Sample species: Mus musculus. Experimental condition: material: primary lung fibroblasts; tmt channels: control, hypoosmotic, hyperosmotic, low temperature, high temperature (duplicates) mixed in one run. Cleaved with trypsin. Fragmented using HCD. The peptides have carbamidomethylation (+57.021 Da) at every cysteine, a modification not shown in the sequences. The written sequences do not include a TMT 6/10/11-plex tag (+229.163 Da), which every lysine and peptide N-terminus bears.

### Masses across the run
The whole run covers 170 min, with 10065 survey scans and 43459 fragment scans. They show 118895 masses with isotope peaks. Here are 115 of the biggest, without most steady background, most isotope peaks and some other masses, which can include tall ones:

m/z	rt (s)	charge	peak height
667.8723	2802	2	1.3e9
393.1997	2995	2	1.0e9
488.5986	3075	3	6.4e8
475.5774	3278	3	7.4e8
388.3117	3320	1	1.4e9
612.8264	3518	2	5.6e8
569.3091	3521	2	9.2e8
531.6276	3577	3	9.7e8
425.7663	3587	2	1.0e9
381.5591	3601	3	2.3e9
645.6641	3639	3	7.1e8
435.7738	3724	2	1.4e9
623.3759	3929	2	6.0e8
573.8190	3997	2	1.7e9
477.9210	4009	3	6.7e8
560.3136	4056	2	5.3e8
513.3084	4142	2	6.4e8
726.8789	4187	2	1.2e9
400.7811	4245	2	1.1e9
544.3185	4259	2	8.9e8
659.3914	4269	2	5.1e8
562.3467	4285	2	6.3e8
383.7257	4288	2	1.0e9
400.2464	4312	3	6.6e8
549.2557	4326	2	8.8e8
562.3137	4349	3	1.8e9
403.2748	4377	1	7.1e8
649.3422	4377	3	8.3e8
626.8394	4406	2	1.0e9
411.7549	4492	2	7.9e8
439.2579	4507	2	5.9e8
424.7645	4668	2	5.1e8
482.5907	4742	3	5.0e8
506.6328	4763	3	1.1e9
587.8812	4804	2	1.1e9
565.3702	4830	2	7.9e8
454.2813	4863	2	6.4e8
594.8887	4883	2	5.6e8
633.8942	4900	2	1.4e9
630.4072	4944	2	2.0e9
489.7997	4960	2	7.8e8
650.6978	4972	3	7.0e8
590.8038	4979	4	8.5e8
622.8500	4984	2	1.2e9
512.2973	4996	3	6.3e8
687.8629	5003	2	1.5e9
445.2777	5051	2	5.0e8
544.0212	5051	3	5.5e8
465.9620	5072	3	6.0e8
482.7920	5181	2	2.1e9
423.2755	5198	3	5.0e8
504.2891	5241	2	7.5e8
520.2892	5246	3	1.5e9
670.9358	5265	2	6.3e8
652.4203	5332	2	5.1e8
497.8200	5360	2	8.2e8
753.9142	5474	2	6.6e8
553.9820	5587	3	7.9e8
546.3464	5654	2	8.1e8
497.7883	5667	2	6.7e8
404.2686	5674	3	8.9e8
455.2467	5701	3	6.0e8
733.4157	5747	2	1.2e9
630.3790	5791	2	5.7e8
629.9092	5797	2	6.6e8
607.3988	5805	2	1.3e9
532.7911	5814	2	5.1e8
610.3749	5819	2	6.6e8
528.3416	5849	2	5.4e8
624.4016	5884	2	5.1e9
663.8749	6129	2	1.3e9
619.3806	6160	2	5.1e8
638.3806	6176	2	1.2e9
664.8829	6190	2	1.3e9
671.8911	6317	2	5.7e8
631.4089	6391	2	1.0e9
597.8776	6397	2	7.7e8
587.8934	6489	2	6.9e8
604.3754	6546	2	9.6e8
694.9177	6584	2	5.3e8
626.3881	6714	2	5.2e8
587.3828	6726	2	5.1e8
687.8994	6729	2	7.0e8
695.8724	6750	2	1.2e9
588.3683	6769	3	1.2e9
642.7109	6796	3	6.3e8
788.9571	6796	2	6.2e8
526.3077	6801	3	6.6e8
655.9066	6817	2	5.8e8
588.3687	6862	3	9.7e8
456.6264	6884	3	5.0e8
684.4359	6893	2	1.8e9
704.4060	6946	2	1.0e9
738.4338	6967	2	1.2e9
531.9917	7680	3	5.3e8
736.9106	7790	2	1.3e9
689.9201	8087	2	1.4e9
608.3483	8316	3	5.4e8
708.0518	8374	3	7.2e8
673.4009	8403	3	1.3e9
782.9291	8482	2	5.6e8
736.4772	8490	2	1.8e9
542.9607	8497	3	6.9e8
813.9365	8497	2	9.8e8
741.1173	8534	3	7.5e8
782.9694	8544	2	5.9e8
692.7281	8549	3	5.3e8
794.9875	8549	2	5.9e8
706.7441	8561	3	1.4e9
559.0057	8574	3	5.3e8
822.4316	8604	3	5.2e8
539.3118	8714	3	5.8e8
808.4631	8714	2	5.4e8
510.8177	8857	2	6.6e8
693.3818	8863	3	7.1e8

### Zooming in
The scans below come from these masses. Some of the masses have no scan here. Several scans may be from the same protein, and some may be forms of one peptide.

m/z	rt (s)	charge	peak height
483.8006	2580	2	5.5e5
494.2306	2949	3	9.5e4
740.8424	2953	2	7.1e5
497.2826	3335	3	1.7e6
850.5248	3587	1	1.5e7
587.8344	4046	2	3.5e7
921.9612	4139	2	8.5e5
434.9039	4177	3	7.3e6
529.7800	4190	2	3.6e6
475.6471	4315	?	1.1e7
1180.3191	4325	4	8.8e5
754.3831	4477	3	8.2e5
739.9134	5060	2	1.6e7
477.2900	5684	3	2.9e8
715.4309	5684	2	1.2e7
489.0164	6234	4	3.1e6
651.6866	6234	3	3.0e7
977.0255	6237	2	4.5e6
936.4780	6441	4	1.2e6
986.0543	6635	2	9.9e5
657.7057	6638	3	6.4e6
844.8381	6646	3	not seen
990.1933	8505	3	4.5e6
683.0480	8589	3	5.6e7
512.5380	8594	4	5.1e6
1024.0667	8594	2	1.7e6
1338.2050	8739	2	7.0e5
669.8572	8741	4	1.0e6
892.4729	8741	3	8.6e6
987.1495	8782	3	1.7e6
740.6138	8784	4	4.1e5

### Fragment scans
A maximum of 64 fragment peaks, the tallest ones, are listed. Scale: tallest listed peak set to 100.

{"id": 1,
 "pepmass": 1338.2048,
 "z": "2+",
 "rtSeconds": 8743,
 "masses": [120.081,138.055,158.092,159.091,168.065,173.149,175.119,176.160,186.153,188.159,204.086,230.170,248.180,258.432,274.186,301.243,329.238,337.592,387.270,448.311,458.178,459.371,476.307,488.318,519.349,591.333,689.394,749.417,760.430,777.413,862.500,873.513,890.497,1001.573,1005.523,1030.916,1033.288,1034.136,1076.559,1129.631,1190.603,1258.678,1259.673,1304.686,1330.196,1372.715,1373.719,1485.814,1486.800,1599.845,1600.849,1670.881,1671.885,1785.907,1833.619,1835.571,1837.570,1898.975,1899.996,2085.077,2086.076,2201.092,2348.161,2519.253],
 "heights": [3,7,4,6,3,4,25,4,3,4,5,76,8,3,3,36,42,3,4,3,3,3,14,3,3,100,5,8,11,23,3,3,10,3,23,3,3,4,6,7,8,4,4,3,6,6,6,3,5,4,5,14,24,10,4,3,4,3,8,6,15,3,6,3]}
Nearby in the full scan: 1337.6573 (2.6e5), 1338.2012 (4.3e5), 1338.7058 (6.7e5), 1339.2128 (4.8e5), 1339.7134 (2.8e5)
Peak assignments:
mz,ion
175.12,y1 +R
274.19,y2 +V
387.27,y3 +L
488.32,y4 +T
689.39,y6 +SN
760.43,y7 +A
873.51,y8 +I
1001.57,y9 +Q
1129.63,y10 +Q
1258.68,y11 +E
1372.72,y12 +N
1599.85,y14 +NL
1670.88,y15 +A
1785.91,y16 +D
1898.98,y17 +I
2085.08,y18 +W
329.24,b1 +V
476.31,b2 +F
591.33,b3 +D
777.41,b4 +W
890.50,b5 +I
1005.52,b6 +D
1076.56,b7 +A
1190.60,b8 +N
158.09,y1-17
301.24,a1
448.31,a2
749.42,a4
862.50,a5
120.08,F immonium
159.09,W immonium
230.17,whole tag
1259.67,y11 isotope
1373.72,y12 isotope
1600.85,y14 isotope
1671.89,y15 isotope
2086.08,y18 isotope
Interpretation: VFDWIDANLNEQQIASNTLVR - 0.99

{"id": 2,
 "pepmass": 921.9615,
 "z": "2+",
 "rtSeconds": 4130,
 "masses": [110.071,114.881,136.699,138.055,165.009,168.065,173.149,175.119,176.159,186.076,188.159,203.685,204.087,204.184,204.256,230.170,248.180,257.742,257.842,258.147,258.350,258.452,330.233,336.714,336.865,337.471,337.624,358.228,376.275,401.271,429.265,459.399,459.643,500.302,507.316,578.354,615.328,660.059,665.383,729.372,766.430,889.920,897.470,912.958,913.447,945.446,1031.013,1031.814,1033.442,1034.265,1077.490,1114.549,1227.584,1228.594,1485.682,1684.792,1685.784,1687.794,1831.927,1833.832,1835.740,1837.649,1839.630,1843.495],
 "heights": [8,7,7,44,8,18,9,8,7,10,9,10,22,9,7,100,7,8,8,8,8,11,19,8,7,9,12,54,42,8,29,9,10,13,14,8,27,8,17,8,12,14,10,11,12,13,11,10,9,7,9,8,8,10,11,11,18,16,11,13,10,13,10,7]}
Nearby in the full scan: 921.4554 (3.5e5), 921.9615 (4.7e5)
Peak assignments:
mz,ion
376.28,y1 +K
507.32,y2 +M
578.35,y3 +A
665.38,y4 +S
766.43,y5 +T
897.47,y6 +M
1227.58,y9 +NSE
358.23,b1 +Q
429.27,b2 +A
500.30,b3 +A
615.33,b4 +D
729.37,b5 +N
945.45,b7 +SE
330.23,a1
401.27,a2
230.17,whole tag
1228.59,y9 isotope
Interpretation: QAADNSEMTSAMK as its M+1 isotope - 0.99

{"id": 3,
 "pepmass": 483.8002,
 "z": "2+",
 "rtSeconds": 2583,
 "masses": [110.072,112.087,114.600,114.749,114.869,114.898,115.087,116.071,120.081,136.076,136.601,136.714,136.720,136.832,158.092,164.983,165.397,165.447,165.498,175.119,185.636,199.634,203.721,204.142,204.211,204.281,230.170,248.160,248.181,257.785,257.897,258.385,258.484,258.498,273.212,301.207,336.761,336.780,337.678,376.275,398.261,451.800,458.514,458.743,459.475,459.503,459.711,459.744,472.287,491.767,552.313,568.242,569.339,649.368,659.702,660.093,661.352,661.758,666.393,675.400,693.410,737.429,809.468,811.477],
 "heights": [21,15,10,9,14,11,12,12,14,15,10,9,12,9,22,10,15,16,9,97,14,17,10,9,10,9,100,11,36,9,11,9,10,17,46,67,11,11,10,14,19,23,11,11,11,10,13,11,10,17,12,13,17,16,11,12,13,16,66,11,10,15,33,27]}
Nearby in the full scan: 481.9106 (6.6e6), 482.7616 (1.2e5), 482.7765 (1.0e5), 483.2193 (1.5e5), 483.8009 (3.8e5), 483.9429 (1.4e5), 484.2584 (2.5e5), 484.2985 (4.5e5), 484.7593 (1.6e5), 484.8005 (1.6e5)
Peak assignments:
mz,ion
175.12,y1 +R
472.29,y4 +PTV
569.34,y5 +P
666.39,y6 +P
301.21,b1 +A
398.26,b2 +P
693.41,b5 +PPT
158.09,y1-17
552.31,y5-17
649.37,y6-17
675.40,b5-18
273.21,a1
112.09,R-17 immonium
230.17,whole tag
Interpretation: APPPTVR - 0.80

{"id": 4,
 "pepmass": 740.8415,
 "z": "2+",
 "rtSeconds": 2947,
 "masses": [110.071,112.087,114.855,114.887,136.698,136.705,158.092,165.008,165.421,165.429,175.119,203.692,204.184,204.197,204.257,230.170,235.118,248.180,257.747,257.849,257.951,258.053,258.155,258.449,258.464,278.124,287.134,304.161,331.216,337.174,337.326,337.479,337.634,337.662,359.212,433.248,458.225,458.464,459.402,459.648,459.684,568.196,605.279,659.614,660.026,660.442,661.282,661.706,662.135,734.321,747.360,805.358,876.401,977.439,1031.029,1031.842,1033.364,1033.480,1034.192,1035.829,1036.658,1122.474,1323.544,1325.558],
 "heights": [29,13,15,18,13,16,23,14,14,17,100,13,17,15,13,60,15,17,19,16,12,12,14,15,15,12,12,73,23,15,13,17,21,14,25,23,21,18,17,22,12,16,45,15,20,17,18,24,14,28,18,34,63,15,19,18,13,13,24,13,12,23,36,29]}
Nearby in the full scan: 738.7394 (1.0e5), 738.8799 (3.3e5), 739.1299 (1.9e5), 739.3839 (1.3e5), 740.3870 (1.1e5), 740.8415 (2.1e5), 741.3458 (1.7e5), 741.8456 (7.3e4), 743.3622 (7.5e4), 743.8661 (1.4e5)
Peak assignments:
mz,ion
175.12,y1 +R
304.16,y2 +E
747.36,y7
1122.47,y10 +MDE
359.21,b1 +E
605.28,b3 +MD
734.32,b4 +E
805.36,b5 +A
876.40,b6 +A
977.44,b7 +T
158.09,y1-17
287.13,y2-17
331.22,a1
112.09,R-17 immonium
230.17,whole tag
Interpretation: EMDEAATAEER - 0.99

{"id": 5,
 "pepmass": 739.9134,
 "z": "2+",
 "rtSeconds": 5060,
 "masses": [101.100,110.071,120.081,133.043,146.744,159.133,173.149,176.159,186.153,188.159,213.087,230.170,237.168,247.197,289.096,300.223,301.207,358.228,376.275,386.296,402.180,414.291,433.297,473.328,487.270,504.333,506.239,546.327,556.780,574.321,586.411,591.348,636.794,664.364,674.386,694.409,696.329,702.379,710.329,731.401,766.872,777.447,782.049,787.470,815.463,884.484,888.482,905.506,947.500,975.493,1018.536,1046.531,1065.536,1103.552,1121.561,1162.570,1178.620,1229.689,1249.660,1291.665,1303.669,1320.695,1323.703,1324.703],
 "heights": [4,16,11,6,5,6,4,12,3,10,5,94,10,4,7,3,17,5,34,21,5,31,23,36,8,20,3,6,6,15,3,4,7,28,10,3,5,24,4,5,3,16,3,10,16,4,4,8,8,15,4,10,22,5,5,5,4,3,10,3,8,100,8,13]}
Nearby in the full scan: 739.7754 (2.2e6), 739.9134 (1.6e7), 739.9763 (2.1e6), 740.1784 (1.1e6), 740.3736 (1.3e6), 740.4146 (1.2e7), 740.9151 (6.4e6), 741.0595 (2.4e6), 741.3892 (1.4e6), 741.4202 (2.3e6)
Peak assignments:
mz,ion
376.28,y1 +K
504.33,y2 +Q
777.45,y4 +CL
1178.62,y8
301.21,b1 +A
358.23,b2 +G
702.38,b5 +SWA
975.49,b7 +CL
1103.55,b8 +Q
674.39,a5
947.50,a7
731.40,p-17^2
133.04,C(cam) immonium
230.17,whole tag
Interpretation: AGSWACLQK - 0.30 or AGSWALCQK - 0.30
The peaks leave doubt about the order of one residue pair.

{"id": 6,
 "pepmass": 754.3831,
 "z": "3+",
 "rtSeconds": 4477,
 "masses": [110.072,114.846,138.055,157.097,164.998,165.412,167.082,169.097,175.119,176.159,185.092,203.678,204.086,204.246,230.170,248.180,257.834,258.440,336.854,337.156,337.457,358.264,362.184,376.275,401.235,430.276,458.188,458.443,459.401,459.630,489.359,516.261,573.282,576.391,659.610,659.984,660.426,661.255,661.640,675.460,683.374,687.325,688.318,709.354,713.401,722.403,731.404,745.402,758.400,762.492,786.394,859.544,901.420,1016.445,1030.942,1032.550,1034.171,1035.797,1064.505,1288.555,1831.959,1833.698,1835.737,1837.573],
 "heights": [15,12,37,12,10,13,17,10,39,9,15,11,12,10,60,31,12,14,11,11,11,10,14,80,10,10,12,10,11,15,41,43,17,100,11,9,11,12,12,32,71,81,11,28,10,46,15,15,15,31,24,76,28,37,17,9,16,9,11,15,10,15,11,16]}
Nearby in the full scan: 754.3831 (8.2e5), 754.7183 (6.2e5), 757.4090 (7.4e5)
Peak assignments:
mz,ion
376.28,y1 +K
489.36,y2 +L
576.39,y3 +S
675.46,y4 +V
762.49,y5 +S
859.54,y6 +P
430.28,y6^2
401.24,b3 +GGG
516.26,b4 +D
573.28,b5 +G
687.33,b6 +N
786.39,b7 +V
901.42,b8 +D
1016.45,b9 +D
1288.56,b12 +TGN
358.26,y1-18
758.40,a7
157.10,int(PS-28)
167.08,int(PS-18)
185.09,int(PS)
230.17,whole tag
Interpretation: GGGDGNVDDTGNNPSVSLK - 0.99

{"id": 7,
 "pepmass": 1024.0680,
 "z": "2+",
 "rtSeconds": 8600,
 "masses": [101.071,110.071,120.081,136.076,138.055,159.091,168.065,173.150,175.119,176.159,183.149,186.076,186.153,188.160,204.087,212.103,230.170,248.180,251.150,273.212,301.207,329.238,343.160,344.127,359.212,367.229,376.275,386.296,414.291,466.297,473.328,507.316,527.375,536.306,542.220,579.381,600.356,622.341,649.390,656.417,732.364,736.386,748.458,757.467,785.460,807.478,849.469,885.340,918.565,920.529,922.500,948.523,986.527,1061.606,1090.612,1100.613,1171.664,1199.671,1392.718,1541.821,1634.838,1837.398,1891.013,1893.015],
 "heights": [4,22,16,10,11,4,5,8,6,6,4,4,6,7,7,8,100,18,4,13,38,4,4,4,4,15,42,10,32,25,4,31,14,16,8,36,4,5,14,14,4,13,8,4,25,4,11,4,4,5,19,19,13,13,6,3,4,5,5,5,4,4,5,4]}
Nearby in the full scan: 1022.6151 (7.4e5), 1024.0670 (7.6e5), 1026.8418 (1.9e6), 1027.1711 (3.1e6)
Peak assignments:
mz,ion
376.28,y1 +K
507.32,y2 +M
622.34,y3 +D
736.39,y4 +N
849.47,y5 +L
986.53,y6 +H
301.21,b1 +A
414.29,b2 +I
527.38,b3 +I
656.42,b4 +E
785.46,b5 +E
948.52,b6 +Y
1061.61,b7 +L
273.21,a1
386.30,a2
757.47,a5
920.53,a6
251.15,int(LH)
343.16,int(LND)
110.07,H immonium
136.08,Y immonium
230.17,whole tag
Interpretation: AIIEEYLHLNDMK - 0.99

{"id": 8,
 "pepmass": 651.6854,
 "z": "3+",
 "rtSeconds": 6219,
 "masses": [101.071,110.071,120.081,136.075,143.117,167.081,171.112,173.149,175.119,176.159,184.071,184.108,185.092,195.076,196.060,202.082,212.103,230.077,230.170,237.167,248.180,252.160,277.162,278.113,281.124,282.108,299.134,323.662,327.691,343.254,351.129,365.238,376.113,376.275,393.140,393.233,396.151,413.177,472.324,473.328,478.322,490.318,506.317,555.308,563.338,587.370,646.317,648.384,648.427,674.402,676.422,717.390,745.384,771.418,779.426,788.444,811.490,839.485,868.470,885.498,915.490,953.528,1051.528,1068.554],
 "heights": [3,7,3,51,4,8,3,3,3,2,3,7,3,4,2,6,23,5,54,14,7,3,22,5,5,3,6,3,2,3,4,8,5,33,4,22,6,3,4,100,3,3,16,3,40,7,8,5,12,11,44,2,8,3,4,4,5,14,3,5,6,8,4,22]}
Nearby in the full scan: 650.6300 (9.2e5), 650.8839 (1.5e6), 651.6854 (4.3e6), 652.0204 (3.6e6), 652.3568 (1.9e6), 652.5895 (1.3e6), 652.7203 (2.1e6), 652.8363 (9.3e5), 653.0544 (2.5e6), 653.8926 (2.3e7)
Peak assignments:
mz,ion
376.28,y1 +K
473.33,y2 +P
237.17,y2^2
587.37,y3 +N
674.40,y4 +S
788.44,y5 +N
885.50,y6 +P
393.23,b1 +Y
506.32,b2 +L
563.34,b3 +G
676.42,b4 +L
839.49,b5 +Y
953.53,b6 +N
1068.55,b7 +D
771.42,y5-17
868.47,y6-17
1051.53,b7-17
365.24,a1
478.32,a2
648.43,a4
811.49,a5
143.12,int(LG-28)
171.11,int(LG)
184.07,int(NS-18)
184.11,int(PN-28)
202.08,int(NS)
212.10,int(PN)
230.08,int(ND)
278.11,int(YN)
281.12,int(PNS-18)
299.13,int(PNS)
393.14,int(YND)
413.18,int(PNSN)
136.08,Y immonium
230.17,whole tag
Interpretation: YLGLYNDPNSNPK - 0.99

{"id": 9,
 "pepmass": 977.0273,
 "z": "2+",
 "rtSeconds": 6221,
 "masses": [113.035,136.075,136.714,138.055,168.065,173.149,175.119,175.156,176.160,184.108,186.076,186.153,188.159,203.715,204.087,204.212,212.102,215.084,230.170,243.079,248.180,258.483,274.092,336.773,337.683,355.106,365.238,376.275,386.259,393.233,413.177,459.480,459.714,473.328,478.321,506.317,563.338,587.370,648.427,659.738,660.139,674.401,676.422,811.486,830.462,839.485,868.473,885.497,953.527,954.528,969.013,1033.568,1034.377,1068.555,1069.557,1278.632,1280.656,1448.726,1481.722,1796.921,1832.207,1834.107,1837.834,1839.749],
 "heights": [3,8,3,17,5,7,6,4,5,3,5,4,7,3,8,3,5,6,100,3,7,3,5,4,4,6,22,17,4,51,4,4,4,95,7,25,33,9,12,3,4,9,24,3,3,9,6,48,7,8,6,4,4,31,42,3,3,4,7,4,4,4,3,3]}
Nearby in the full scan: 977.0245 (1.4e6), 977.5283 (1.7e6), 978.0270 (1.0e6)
Same neutral mass as scan 8, at another charge and at about the same time. Shared peaks include scan 8's b5, b6, b7, y1, y2, y3, y4 and y6.
Peak assignments:
mz,ion
376.28,y1 +K
473.33,y2 +P
587.37,y3 +N
674.40,y4 +S
885.50,y6 +PN
393.23,b1 +Y
506.32,b2 +L
563.34,b3 +G
676.42,b4 +L
839.49,b5 +Y
953.53,b6 +N
1068.56,b7 +D
868.47,y6-17
365.24,a1
478.32,a2
648.43,a4
811.49,a5
184.11,int(PN-28)
212.10,int(PN)
413.18,int(PNSN)
136.08,Y immonium
230.17,whole tag
1069.56,b7 isotope
Interpretation: YLGLYNDPNSNPK - 0.99

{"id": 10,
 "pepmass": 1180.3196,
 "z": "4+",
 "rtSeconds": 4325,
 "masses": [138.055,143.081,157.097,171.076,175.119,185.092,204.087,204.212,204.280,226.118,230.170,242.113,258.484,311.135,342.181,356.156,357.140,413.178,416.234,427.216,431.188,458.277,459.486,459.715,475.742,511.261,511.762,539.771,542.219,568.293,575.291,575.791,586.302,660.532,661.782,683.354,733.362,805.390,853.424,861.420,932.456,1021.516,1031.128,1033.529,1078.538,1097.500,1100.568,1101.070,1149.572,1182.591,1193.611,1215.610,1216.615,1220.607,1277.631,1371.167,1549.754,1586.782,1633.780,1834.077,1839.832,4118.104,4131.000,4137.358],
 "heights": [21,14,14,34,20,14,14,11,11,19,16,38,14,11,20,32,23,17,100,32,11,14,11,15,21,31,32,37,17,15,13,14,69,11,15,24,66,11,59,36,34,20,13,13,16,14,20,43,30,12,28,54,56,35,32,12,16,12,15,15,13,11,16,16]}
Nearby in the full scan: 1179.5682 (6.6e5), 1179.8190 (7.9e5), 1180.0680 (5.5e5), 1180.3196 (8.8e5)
Peak assignments: none made
Interpretation: no peptide assigned

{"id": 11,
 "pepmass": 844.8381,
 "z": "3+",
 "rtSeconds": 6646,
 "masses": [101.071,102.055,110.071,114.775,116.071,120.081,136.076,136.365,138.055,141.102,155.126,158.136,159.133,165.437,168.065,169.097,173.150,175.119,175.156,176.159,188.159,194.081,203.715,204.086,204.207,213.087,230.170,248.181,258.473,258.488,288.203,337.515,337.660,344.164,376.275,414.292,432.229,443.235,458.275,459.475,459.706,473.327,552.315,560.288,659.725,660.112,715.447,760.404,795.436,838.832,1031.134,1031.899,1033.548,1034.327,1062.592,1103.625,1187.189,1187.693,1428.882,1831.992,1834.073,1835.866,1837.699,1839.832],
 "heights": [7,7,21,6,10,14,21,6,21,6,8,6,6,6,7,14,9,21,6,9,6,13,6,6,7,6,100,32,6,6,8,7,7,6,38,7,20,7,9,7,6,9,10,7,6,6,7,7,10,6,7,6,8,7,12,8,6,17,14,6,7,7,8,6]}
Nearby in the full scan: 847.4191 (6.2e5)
Peak assignments:
mz,ion
376.28,y1 +K
1428.88,y8
432.23,b2 +SD
560.29,b3 +Q
1103.63,b5 +WK
552.32,b5^2
838.83,p-17^3
101.07,Q immonium
102.06,E immonium
230.17,whole tag
Interpretation: SDQWKPLNLEEKK as its M+1 isotope - 0.60

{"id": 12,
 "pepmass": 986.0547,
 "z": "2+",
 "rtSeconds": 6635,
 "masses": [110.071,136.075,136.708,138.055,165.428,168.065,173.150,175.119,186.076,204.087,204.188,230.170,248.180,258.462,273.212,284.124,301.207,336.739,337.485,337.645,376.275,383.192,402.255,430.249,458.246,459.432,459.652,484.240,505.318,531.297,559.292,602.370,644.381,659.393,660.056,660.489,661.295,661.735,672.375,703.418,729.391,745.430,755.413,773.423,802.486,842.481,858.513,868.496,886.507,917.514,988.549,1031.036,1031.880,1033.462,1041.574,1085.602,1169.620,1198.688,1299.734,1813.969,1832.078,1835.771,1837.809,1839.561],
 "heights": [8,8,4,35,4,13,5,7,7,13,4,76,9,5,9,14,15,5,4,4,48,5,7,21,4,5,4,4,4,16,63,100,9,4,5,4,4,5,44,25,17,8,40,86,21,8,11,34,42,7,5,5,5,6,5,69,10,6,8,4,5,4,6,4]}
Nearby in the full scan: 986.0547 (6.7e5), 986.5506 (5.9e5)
Peak assignments:
mz,ion
376.28,y1 +K
505.32,y2 +E
602.37,y3 +P
703.42,y4 +T
802.49,y5 +V
917.51,y6 +D
988.55,y7 +A
1085.60,y8 +P
1198.69,y9 +I
1299.73,y10 +T
301.21,b1 +A
430.25,b2 +E
559.29,b3 +E
672.38,b4 +I
773.42,b5 +T
886.51,b6 +I
1169.62,b9 +PAD
755.41,b5-18
868.50,b6-18
273.21,a1
402.26,a2
531.30,a3
644.38,a4
745.43,a5
858.51,a6
284.12,int(PAD)
383.19,int(PADV)
484.24,int(PADVT)
230.17,whole tag
Interpretation: AEEITIPADVTPEK - 0.99

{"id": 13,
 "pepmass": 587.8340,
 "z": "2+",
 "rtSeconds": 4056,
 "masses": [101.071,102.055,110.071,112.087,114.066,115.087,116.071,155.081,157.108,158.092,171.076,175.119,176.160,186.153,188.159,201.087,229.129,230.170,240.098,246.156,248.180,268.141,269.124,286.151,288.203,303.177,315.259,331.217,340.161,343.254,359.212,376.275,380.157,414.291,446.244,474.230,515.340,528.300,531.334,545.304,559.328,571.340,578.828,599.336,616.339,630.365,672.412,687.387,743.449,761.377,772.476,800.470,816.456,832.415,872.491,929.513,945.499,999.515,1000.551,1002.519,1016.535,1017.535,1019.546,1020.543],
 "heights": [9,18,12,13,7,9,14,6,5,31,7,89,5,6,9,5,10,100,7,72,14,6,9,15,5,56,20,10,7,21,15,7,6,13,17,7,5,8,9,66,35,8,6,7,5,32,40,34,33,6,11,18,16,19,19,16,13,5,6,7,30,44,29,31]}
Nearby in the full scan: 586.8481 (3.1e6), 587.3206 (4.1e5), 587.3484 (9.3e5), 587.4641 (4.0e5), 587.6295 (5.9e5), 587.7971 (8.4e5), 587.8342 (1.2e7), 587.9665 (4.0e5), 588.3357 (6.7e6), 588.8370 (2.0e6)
Peak assignments:
mz,ion
175.12,y1 +R
246.16,y2 +A
545.30,y5 +GIE
761.38,y7 +TD
832.42,y8 +A
343.25,b1 +I
414.29,b2 +A
515.34,b3 +T
630.37,b4 +D
687.39,b5 +G
800.47,b6 +I
929.51,b7 +E
1000.55,b8 +A
157.11,y1-18
158.09,y1-17
229.13,y2-17
315.26,a1
772.48,a6
578.83,p-18^2
102.06,E immonium
112.09,R-17 immonium
230.17,whole tag
Interpretation: IATDGIEAR - 0.99

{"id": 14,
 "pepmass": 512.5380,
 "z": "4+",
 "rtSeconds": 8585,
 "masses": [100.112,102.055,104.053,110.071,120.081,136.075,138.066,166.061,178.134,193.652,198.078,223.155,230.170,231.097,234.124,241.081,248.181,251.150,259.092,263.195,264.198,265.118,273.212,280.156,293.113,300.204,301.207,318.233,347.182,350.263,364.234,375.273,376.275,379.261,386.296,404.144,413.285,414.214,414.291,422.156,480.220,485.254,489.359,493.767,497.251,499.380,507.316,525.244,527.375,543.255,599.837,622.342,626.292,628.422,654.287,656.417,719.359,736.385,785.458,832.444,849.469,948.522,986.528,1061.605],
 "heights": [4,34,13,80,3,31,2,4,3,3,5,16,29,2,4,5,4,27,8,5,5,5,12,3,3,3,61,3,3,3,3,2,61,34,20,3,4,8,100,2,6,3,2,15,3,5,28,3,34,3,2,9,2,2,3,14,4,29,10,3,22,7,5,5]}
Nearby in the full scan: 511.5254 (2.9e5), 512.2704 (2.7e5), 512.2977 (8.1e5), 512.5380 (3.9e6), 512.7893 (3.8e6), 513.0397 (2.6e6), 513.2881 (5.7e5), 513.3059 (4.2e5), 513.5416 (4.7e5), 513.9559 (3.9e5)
Same neutral mass as scan 7, at another charge and at about the same time. Recurring here: that scan's b6, b7, y1, y2, y3, y4, y5 and y6.
Peak assignments:
mz,ion
376.28,y1 +K
507.32,y2 +M
622.34,y3 +D
736.39,y4 +N
849.47,y5 +L
986.53,y6 +H
493.77,y6^2
301.21,b1 +A
414.29,b2 +I
527.38,b3 +I
656.42,b4 +E
785.46,b5 +E
948.52,b6 +Y
1061.61,b7 +L
599.84,b8^2 +H
719.36,y4-17
832.44,y5-17
485.25,y6-17^2
273.21,a1
386.30,a2
499.38,a3
628.42,a4
223.16,int(LH-28)
231.10,int(EE-28)
241.08,int(EE-18)
251.15,int(LH)
259.09,int(EE)
265.12,int(EY-28)
293.11,int(EY)
364.23,int(LHL)
404.14,int(EEY-18)
414.21,int(YLH)
422.16,int(EEY)
480.22,int(HLND)
543.26,int(EYLH)
102.06,E immonium
104.05,M immonium
110.07,H immonium
136.08,Y immonium
230.17,whole tag
Interpretation: AIIEEYLHLNDMK - 0.99

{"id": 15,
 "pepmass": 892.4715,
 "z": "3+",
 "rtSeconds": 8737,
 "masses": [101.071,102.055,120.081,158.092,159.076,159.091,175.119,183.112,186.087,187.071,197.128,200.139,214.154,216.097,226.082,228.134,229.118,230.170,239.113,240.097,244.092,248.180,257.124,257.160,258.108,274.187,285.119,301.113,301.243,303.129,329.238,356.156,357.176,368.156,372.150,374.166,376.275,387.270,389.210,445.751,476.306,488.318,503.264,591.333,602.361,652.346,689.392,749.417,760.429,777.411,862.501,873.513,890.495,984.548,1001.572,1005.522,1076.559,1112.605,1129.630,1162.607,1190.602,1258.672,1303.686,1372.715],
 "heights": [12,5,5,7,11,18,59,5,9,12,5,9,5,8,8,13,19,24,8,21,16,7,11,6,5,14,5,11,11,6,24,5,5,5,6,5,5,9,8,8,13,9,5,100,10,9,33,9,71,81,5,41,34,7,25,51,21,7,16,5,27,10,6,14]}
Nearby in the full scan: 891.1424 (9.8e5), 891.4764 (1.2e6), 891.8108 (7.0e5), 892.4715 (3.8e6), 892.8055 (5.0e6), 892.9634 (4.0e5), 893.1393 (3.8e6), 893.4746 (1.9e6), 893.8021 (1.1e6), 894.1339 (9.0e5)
Same neutral mass as scan 1, in a different charge state and at about the same time. Recurring here: that scan's y4, y6, y7, y8, y9, y10, y11 and y12.
Peak assignments:
mz,ion
175.12,y1 +R
274.19,y2 +V
387.27,y3 +L
488.32,y4 +T
602.36,y5 +N
689.39,y6 +S
760.43,y7 +A
873.51,y8 +I
1001.57,y9 +Q
1129.63,y10 +Q
1258.67,y11 +E
1372.72,y12 +N
329.24,b1 +V
476.31,b2 +F
591.33,b3 +D
777.41,b4 +W
890.50,b5 +I
1005.52,b6 +D
1076.56,b7 +A
1190.60,b8 +N
1303.69,b9 +L
158.09,y1-17
257.16,y2-17
984.55,y9-17
1112.61,y10-17
301.24,a1
749.42,a4
862.50,a5
1162.61,a8
159.08,int(AS)
186.09,int(AN)
187.07,int(DA)
200.14,int(NL-28)
216.10,int(NT)
226.08,int(NE-18)
228.13,int(NL)
229.12,int(ID)
240.10,int(EQ-18)
244.09,int(NE)
257.12,int(QQ)
258.11,int(EQ)
285.12,int(SNT-18)
301.11,int(DAN)
303.13,int(SNT)
357.18,int(LNE)
372.15,int(NEQ)
374.17,int(ASNT)
101.07,Q immonium
102.06,E immonium
120.08,F immonium
159.09,W immonium
230.17,whole tag
Interpretation: VFDWIDANLNEQQIASNTLVR - 0.99

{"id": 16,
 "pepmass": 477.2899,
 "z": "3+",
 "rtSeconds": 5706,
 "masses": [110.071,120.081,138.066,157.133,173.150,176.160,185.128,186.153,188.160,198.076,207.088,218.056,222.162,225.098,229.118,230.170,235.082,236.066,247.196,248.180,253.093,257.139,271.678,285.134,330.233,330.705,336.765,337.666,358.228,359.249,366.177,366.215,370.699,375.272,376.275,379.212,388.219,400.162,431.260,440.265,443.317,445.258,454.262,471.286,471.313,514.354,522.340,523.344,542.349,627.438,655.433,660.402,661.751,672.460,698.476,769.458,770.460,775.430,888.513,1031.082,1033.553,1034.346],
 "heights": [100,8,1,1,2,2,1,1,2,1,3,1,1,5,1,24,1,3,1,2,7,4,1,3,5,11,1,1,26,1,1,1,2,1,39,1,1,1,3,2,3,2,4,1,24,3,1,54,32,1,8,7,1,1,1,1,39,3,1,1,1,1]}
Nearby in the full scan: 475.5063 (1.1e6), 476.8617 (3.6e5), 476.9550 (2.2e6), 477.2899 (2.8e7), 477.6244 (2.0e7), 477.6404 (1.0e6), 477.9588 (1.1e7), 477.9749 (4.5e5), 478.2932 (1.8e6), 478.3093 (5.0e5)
Peak assignments:
mz,ion
376.28,y1 +K
523.34,y2 +F
660.40,y3 +H
330.71,y3^2
775.43,y4 +D
388.22,y4^2
888.51,y5 +L
358.23,b1 +Q
471.31,b2 +L
542.35,b3 +A
655.43,b4 +L
770.46,b5 +D
454.26,b6^2 +H
359.25,y1-17
379.21,y4-18^2
445.26,b6-18^2
330.23,a1
443.32,a2
514.35,a3
627.44,a4
471.29,p-18^3
157.13,int(LA-28)
185.13,int(LA)
225.10,int(DH-28)
229.12,int(LD)
253.09,int(DH)
257.14,int(HF-28)
285.13,int(HF)
366.18,int(LDH)
400.16,int(DHF)
110.07,H immonium
120.08,F immonium
230.17,whole tag
Interpretation: QLALDHFK - 0.99

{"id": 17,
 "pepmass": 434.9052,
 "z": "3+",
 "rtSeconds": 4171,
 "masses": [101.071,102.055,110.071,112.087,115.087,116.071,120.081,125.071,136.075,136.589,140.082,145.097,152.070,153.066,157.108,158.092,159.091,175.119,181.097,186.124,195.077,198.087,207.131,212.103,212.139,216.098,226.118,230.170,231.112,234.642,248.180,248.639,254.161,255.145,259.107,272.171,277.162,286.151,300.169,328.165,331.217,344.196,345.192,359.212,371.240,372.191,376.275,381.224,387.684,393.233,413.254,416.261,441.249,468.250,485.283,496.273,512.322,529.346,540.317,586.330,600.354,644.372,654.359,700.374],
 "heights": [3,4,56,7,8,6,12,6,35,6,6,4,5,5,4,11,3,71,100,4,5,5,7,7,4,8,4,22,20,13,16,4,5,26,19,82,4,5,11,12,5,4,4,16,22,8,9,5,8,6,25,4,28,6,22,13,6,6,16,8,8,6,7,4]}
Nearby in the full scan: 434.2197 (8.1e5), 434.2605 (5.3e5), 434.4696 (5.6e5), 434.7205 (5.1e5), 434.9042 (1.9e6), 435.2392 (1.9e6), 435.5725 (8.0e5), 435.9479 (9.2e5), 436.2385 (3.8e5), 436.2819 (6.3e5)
Peak assignments:
mz,ion
175.12,y1 +R
416.26,y3 +LQ
529.35,y4 +L
644.37,y5 +D
359.21,b1 +E
496.27,b2 +H
248.64,b2^2
387.68,b4^2 +YD
157.11,y1-18
158.09,y1-17
286.15,y2-17
512.32,y4-17
331.22,a1
101.07,Q immonium
102.06,E immonium
110.07,H immonium
112.09,R-17 immonium
136.08,Y immonium
230.17,whole tag
Interpretation: EHYDLLQR - 0.98

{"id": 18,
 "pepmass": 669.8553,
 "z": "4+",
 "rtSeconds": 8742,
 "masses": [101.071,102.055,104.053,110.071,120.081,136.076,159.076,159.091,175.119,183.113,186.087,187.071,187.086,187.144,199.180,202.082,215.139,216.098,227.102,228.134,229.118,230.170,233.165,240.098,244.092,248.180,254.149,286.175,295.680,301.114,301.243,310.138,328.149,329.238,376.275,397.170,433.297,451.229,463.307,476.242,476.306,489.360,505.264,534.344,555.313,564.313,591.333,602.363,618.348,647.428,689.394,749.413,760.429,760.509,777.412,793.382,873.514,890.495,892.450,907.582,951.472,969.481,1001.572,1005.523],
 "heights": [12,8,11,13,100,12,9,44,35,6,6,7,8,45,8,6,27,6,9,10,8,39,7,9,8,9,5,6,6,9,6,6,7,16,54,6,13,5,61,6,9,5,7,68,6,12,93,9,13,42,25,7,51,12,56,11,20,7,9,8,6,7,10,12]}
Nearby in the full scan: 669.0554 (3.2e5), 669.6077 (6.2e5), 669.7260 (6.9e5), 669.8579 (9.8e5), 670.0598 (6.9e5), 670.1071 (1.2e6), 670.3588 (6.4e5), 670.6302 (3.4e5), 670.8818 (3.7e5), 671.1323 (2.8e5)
Peak assignments:
mz,ion
175.12,y1 +R
602.36,y5
689.39,y6 +S
760.43,y7 +A
873.51,y8 +I
1001.57,y9 +Q
329.24,b1 +V
476.31,b2 +F
591.33,b3 +D
777.41,b4 +W
890.50,b5 +I
1005.52,b6 +D
301.24,a1
749.41,a4
159.08,int(AS)
186.09,int(AN)
187.07,int(DA)
187.14,int(TL-28)
202.08,int(SN)
215.14,int(TL)
216.10,int(NT)
228.13,int(NL)
229.12,int(ID)
244.09,int(NE)
301.11,int(DAN)
101.07,Q immonium
102.06,E immonium
120.08,F immonium
159.09,W immonium
230.17,whole tag
Interpretation: VFDWIDANLNEQQIASNTLVR as its M+1 isotope - 0.95

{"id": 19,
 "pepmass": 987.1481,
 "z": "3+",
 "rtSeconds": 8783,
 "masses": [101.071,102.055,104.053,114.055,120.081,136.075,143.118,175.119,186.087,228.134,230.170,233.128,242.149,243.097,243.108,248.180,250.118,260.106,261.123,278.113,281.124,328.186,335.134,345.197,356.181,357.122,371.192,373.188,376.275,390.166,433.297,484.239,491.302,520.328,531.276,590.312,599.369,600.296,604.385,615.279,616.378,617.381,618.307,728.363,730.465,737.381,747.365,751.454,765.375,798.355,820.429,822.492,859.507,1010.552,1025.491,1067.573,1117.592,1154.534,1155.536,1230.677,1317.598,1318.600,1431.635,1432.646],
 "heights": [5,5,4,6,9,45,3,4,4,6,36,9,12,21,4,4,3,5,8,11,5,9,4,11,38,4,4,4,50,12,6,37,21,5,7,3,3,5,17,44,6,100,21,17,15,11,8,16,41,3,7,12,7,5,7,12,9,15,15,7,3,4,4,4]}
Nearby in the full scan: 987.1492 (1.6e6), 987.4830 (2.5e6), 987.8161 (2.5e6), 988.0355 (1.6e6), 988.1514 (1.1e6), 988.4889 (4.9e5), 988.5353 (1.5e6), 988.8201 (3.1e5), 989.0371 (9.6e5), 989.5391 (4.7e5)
Peak assignments:
mz,ion
376.28,y1 +K
491.30,y2 +D
604.39,y3 +L
751.45,y4 +F
822.49,y5 +A
1010.55,y7 +GM
1067.57,y8 +G
345.20,b1 +D
531.28,b2 +W
618.31,b3 +S
765.38,b4 +F
1025.49,b6 +PY
1154.53,b7 +E
1317.60,b8 +Y
1431.64,b9 +N
600.30,b3-18
747.37,b4-18
590.31,a3
737.38,a4
243.11,int(QGG)
260.11,int(GMA)
335.13,int(NYG)
390.17,int(PYE)
101.07,Q immonium
102.06,E immonium
104.05,M immonium
120.08,F immonium
136.08,Y immonium
230.17,whole tag
1155.54,b7 isotope
1318.60,b8 isotope
1432.65,b9 isotope
Interpretation: DWSFPYEYNYGLQGGMAFLDK - 0.99

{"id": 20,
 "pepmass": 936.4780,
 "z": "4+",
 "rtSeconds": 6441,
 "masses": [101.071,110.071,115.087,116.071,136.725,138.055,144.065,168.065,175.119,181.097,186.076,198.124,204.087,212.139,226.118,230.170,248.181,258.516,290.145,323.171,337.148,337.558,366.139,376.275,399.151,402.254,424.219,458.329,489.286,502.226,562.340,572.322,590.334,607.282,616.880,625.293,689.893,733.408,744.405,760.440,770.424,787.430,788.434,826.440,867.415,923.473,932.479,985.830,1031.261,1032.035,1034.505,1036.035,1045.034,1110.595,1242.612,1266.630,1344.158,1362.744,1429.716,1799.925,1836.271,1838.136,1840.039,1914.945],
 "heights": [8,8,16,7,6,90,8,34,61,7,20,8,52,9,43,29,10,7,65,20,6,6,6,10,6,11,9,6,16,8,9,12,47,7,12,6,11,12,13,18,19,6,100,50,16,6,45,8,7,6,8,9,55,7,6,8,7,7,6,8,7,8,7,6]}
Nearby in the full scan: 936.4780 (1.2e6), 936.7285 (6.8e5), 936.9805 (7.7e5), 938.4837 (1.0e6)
Peak assignments:
mz,ion
175.12,y1 +R
290.15,y2 +D
502.23,y4 +PD
689.89,y12^2
733.41,y13^2 +S
826.44,y15^2 +GE
932.48,y17^2 +PN(deam)
1045.03,y19^2 +PQ
1266.63,y24^2
1429.72,y27^2 +PQT
985.83,y28^3 +P
402.25,b2 +TA
489.29,b3 +S
590.33,b4 +T
788.43,b6 +PT
1110.60,b9 +PPQ
923.47,y17-18^2
1036.04,y19-18^2
572.32,b4-18
770.42,b6-18
562.34,a4
760.44,a6
198.12,int(PQ-28)
226.12,int(PQ)
323.17,int(PPQ)
399.15,int(PN(deam)GE)
424.22,int(TPPQ)
101.07,Q immonium
230.17,whole tag
Interpretation: TASTPTPPQTGGSLEPQPN(deam)GESPQVAVIIRPDDR - 0.90

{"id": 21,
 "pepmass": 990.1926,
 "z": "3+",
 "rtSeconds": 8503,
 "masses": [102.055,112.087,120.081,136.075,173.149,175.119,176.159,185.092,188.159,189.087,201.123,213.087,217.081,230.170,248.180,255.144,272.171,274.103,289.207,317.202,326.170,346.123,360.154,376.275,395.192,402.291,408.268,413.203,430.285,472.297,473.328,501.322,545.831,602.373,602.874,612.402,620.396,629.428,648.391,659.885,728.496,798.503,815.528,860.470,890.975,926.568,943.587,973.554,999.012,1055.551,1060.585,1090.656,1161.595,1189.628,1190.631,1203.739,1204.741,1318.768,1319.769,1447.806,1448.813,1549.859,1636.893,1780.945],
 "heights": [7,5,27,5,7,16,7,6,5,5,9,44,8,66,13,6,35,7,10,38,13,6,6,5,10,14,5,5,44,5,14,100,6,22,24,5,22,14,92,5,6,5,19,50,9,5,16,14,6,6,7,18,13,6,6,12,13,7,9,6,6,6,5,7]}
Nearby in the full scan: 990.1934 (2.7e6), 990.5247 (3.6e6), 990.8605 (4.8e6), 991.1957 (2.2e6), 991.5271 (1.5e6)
Peak assignments:
mz,ion
175.12,y1 +R
272.17,y2 +P
629.43,y3 +K
728.50,y4 +V
815.53,y5 +S
408.27,y5^2
943.59,y6 +Q
472.30,y6^2
1090.66,y7 +F
545.83,y7^2
1203.74,y8 +L
602.37,y8^2
1318.77,y9 +D
659.89,y9^2
1447.81,y10 +E
317.20,b1 +S
430.29,b2 +L
501.32,b3 +A
648.39,b4 +F
860.47,b6 +PD
973.55,b7 +L
1060.59,b8 +S
1189.63,b9 +E
255.14,y2-17
612.40,y3-17
798.50,y5-17
926.57,y6-17
289.21,a1
402.29,a2
473.33,a3
620.40,a4
185.09,int(PD-28)
189.09,int(ST)
201.12,int(LS)
213.09,int(PD)
217.08,int(SE)
274.10,int(SEG)
326.17,int(PDL)
346.12,int(TED)
360.15,int(FPD)
413.20,int(PDLS)
102.06,E immonium
112.09,R-17 immonium
120.08,F immonium
230.17,whole tag
602.87,y8^2 isotope
1190.63,b9 isotope
1204.74,y8 isotope
1319.77,y9 isotope
1448.81,y10 isotope
Interpretation: SLAFPDLSEGSSTEDLFQSVKPR - 0.99

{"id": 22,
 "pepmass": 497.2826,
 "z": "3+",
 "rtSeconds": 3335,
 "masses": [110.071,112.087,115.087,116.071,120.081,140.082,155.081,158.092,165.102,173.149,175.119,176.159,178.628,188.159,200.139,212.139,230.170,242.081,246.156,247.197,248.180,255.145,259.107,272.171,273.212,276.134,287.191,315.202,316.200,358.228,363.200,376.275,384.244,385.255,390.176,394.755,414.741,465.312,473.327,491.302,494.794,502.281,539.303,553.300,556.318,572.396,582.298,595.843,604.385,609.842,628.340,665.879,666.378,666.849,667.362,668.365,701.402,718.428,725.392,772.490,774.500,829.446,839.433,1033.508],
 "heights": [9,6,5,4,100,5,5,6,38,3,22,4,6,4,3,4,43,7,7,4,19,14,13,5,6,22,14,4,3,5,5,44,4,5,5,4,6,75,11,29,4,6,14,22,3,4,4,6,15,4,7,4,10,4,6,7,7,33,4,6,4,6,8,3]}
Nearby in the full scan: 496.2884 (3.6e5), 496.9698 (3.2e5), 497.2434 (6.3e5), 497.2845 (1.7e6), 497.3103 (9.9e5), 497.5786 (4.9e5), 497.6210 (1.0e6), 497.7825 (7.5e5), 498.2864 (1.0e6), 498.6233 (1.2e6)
Peak assignments:
mz,ion
175.12,y1 +R
272.17,y2 +P
385.26,y3 +L
628.34,y6 +GGE
725.39,y7 +P
363.20,y7^2
839.43,y9 +GG
287.19,b1 +G
384.24,b2 +P
553.30,b10^2
609.84,b11^2 +L
158.09,y1-17
255.15,y2-17
112.09,R-17 immonium
230.17,whole tag
Interpretation: GPPR(me)GGPGGELPR - 0.85

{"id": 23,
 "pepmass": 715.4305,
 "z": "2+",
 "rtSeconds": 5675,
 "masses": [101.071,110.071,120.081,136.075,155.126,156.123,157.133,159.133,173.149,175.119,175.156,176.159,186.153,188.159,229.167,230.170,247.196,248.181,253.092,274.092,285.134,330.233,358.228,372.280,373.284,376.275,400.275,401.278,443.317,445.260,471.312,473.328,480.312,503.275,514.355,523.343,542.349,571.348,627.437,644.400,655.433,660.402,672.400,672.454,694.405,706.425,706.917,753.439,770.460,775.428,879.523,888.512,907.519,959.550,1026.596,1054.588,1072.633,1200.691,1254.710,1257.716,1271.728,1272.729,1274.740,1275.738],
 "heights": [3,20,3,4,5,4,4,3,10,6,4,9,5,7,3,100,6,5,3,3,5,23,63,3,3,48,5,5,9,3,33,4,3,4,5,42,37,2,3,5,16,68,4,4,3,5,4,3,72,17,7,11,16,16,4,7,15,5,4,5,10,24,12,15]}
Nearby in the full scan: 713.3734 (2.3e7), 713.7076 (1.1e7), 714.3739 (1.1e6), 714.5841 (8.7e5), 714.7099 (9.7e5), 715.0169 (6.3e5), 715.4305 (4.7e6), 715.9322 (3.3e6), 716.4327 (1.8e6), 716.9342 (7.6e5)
Same neutral mass as scan 16, in a different charge state. The peaks in common include that scan's b3, b4, b5, y1, y2, y3, y4 and y5.
Peak assignments:
mz,ion
376.28,y1 +K
523.34,y2 +F
660.40,y3 +H
775.43,y4 +D
888.51,y5 +L
959.55,y6 +A
1072.63,y7 +L
358.23,b1 +Q
471.31,b2 +L
542.35,b3 +A
655.43,b4 +L
770.46,b5 +D
907.52,b6 +H
1054.59,b7 +F
753.44,b5-17
445.26,b6-18^2
330.23,a1
443.32,a2
514.36,a3
627.44,a4
879.52,a6
1026.60,a7
706.43,p-18^2
706.92,p-17^2
253.09,int(DH)
285.13,int(HF)
101.07,Q immonium
110.07,H immonium
120.08,F immonium
230.17,whole tag
Interpretation: QLALDHFK - 0.99

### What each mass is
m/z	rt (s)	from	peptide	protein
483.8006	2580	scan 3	APPPTVR (uncertain)	Atrx, if the peptide is right
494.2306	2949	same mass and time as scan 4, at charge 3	EMDEAATAEER	Eif4g1
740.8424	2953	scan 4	EMDEAATAEER	Eif4g1
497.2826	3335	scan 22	GPPR(me)GGPGGELPR	Eif4g1
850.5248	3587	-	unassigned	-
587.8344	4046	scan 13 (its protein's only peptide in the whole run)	IATDGIEAR	Ppp1r13l (rests on one peptide)
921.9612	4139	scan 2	QAADNSEMTSAMK as its M+1 isotope	Atrx
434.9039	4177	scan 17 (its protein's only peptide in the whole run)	EHYDLLQR	Map4k1 (rests on one peptide)
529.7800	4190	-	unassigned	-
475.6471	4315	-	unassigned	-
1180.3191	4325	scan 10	unassigned	-
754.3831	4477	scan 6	GGGDGNVDDTGNNPSVSLK	Atrx
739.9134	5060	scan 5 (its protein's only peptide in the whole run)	AGSWACLQK (only a guess)	Pgap6, if the peptide is right (rests on one peptide)
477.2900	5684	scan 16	QLALDHFK	Atl3
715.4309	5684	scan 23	QLALDHFK	Atl3
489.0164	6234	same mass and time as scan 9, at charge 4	YLGLYNDPNSNPK	Slc25a12
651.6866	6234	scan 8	YLGLYNDPNSNPK	Slc25a12
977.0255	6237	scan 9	YLGLYNDPNSNPK	Slc25a12
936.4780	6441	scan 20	TASTPTPPQTGGSLEPQPN(deam)GESPQVAVIIRPDDR	Eif4g1
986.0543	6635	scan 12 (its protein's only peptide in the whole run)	AEEITIPADVTPEK	Rhot2 (rests on one peptide)
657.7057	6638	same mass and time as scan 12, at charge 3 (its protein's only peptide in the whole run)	AEEITIPADVTPEK	Rhot2 (rests on one peptide)
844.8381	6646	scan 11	SDQWKPLNLEEKK as its M+1 isotope (uncertain)	Eif4g1, if the peptide is right
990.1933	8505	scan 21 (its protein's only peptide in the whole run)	SLAFPDLSEGSSTEDLFQSVKPR	Washc2 (rests on one peptide)
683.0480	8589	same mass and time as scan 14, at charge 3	AIIEEYLHLNDMK	Eif4g1
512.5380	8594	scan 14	AIIEEYLHLNDMK	Eif4g1
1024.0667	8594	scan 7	AIIEEYLHLNDMK	Eif4g1
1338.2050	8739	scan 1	VFDWIDANLNEQQIASNTLVR	Eif4g1
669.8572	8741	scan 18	VFDWIDANLNEQQIASNTLVR as its M+1 isotope	Eif4g1
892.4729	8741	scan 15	VFDWIDANLNEQQIASNTLVR	Eif4g1
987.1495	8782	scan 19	DWSFPYEYNYGLQGGMAFLDK	Atl3
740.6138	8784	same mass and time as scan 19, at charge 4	DWSFPYEYNYGLQGGMAFLDK	Atl3

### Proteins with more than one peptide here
- Scans 1, 4, 7, 14, 15, 18, 20 and 22: 5 peptides of Eukaryotic translation initiation factor 4 gamma 1 (Eif4g1, Q6NZJ6). These scans cover residues 209-242, 686-698, 871-881, 1248-1260 and 1460-1480 of its 1600 residues. Scan 11 may belong here too.
- Scans 2 and 6: 2 peptides of Transcriptional regulator ATRX (Atrx, Q61687). These scans cover residues 377-389 and 1947-1965 of its 2476 residues. Scan 3 may belong here too.
- Scans 16, 19 and 23: 2 peptides of Atlastin-3 (Atl3, Q91YH5). These scans cover residues 214-234 and 392-399 of its 541 residues.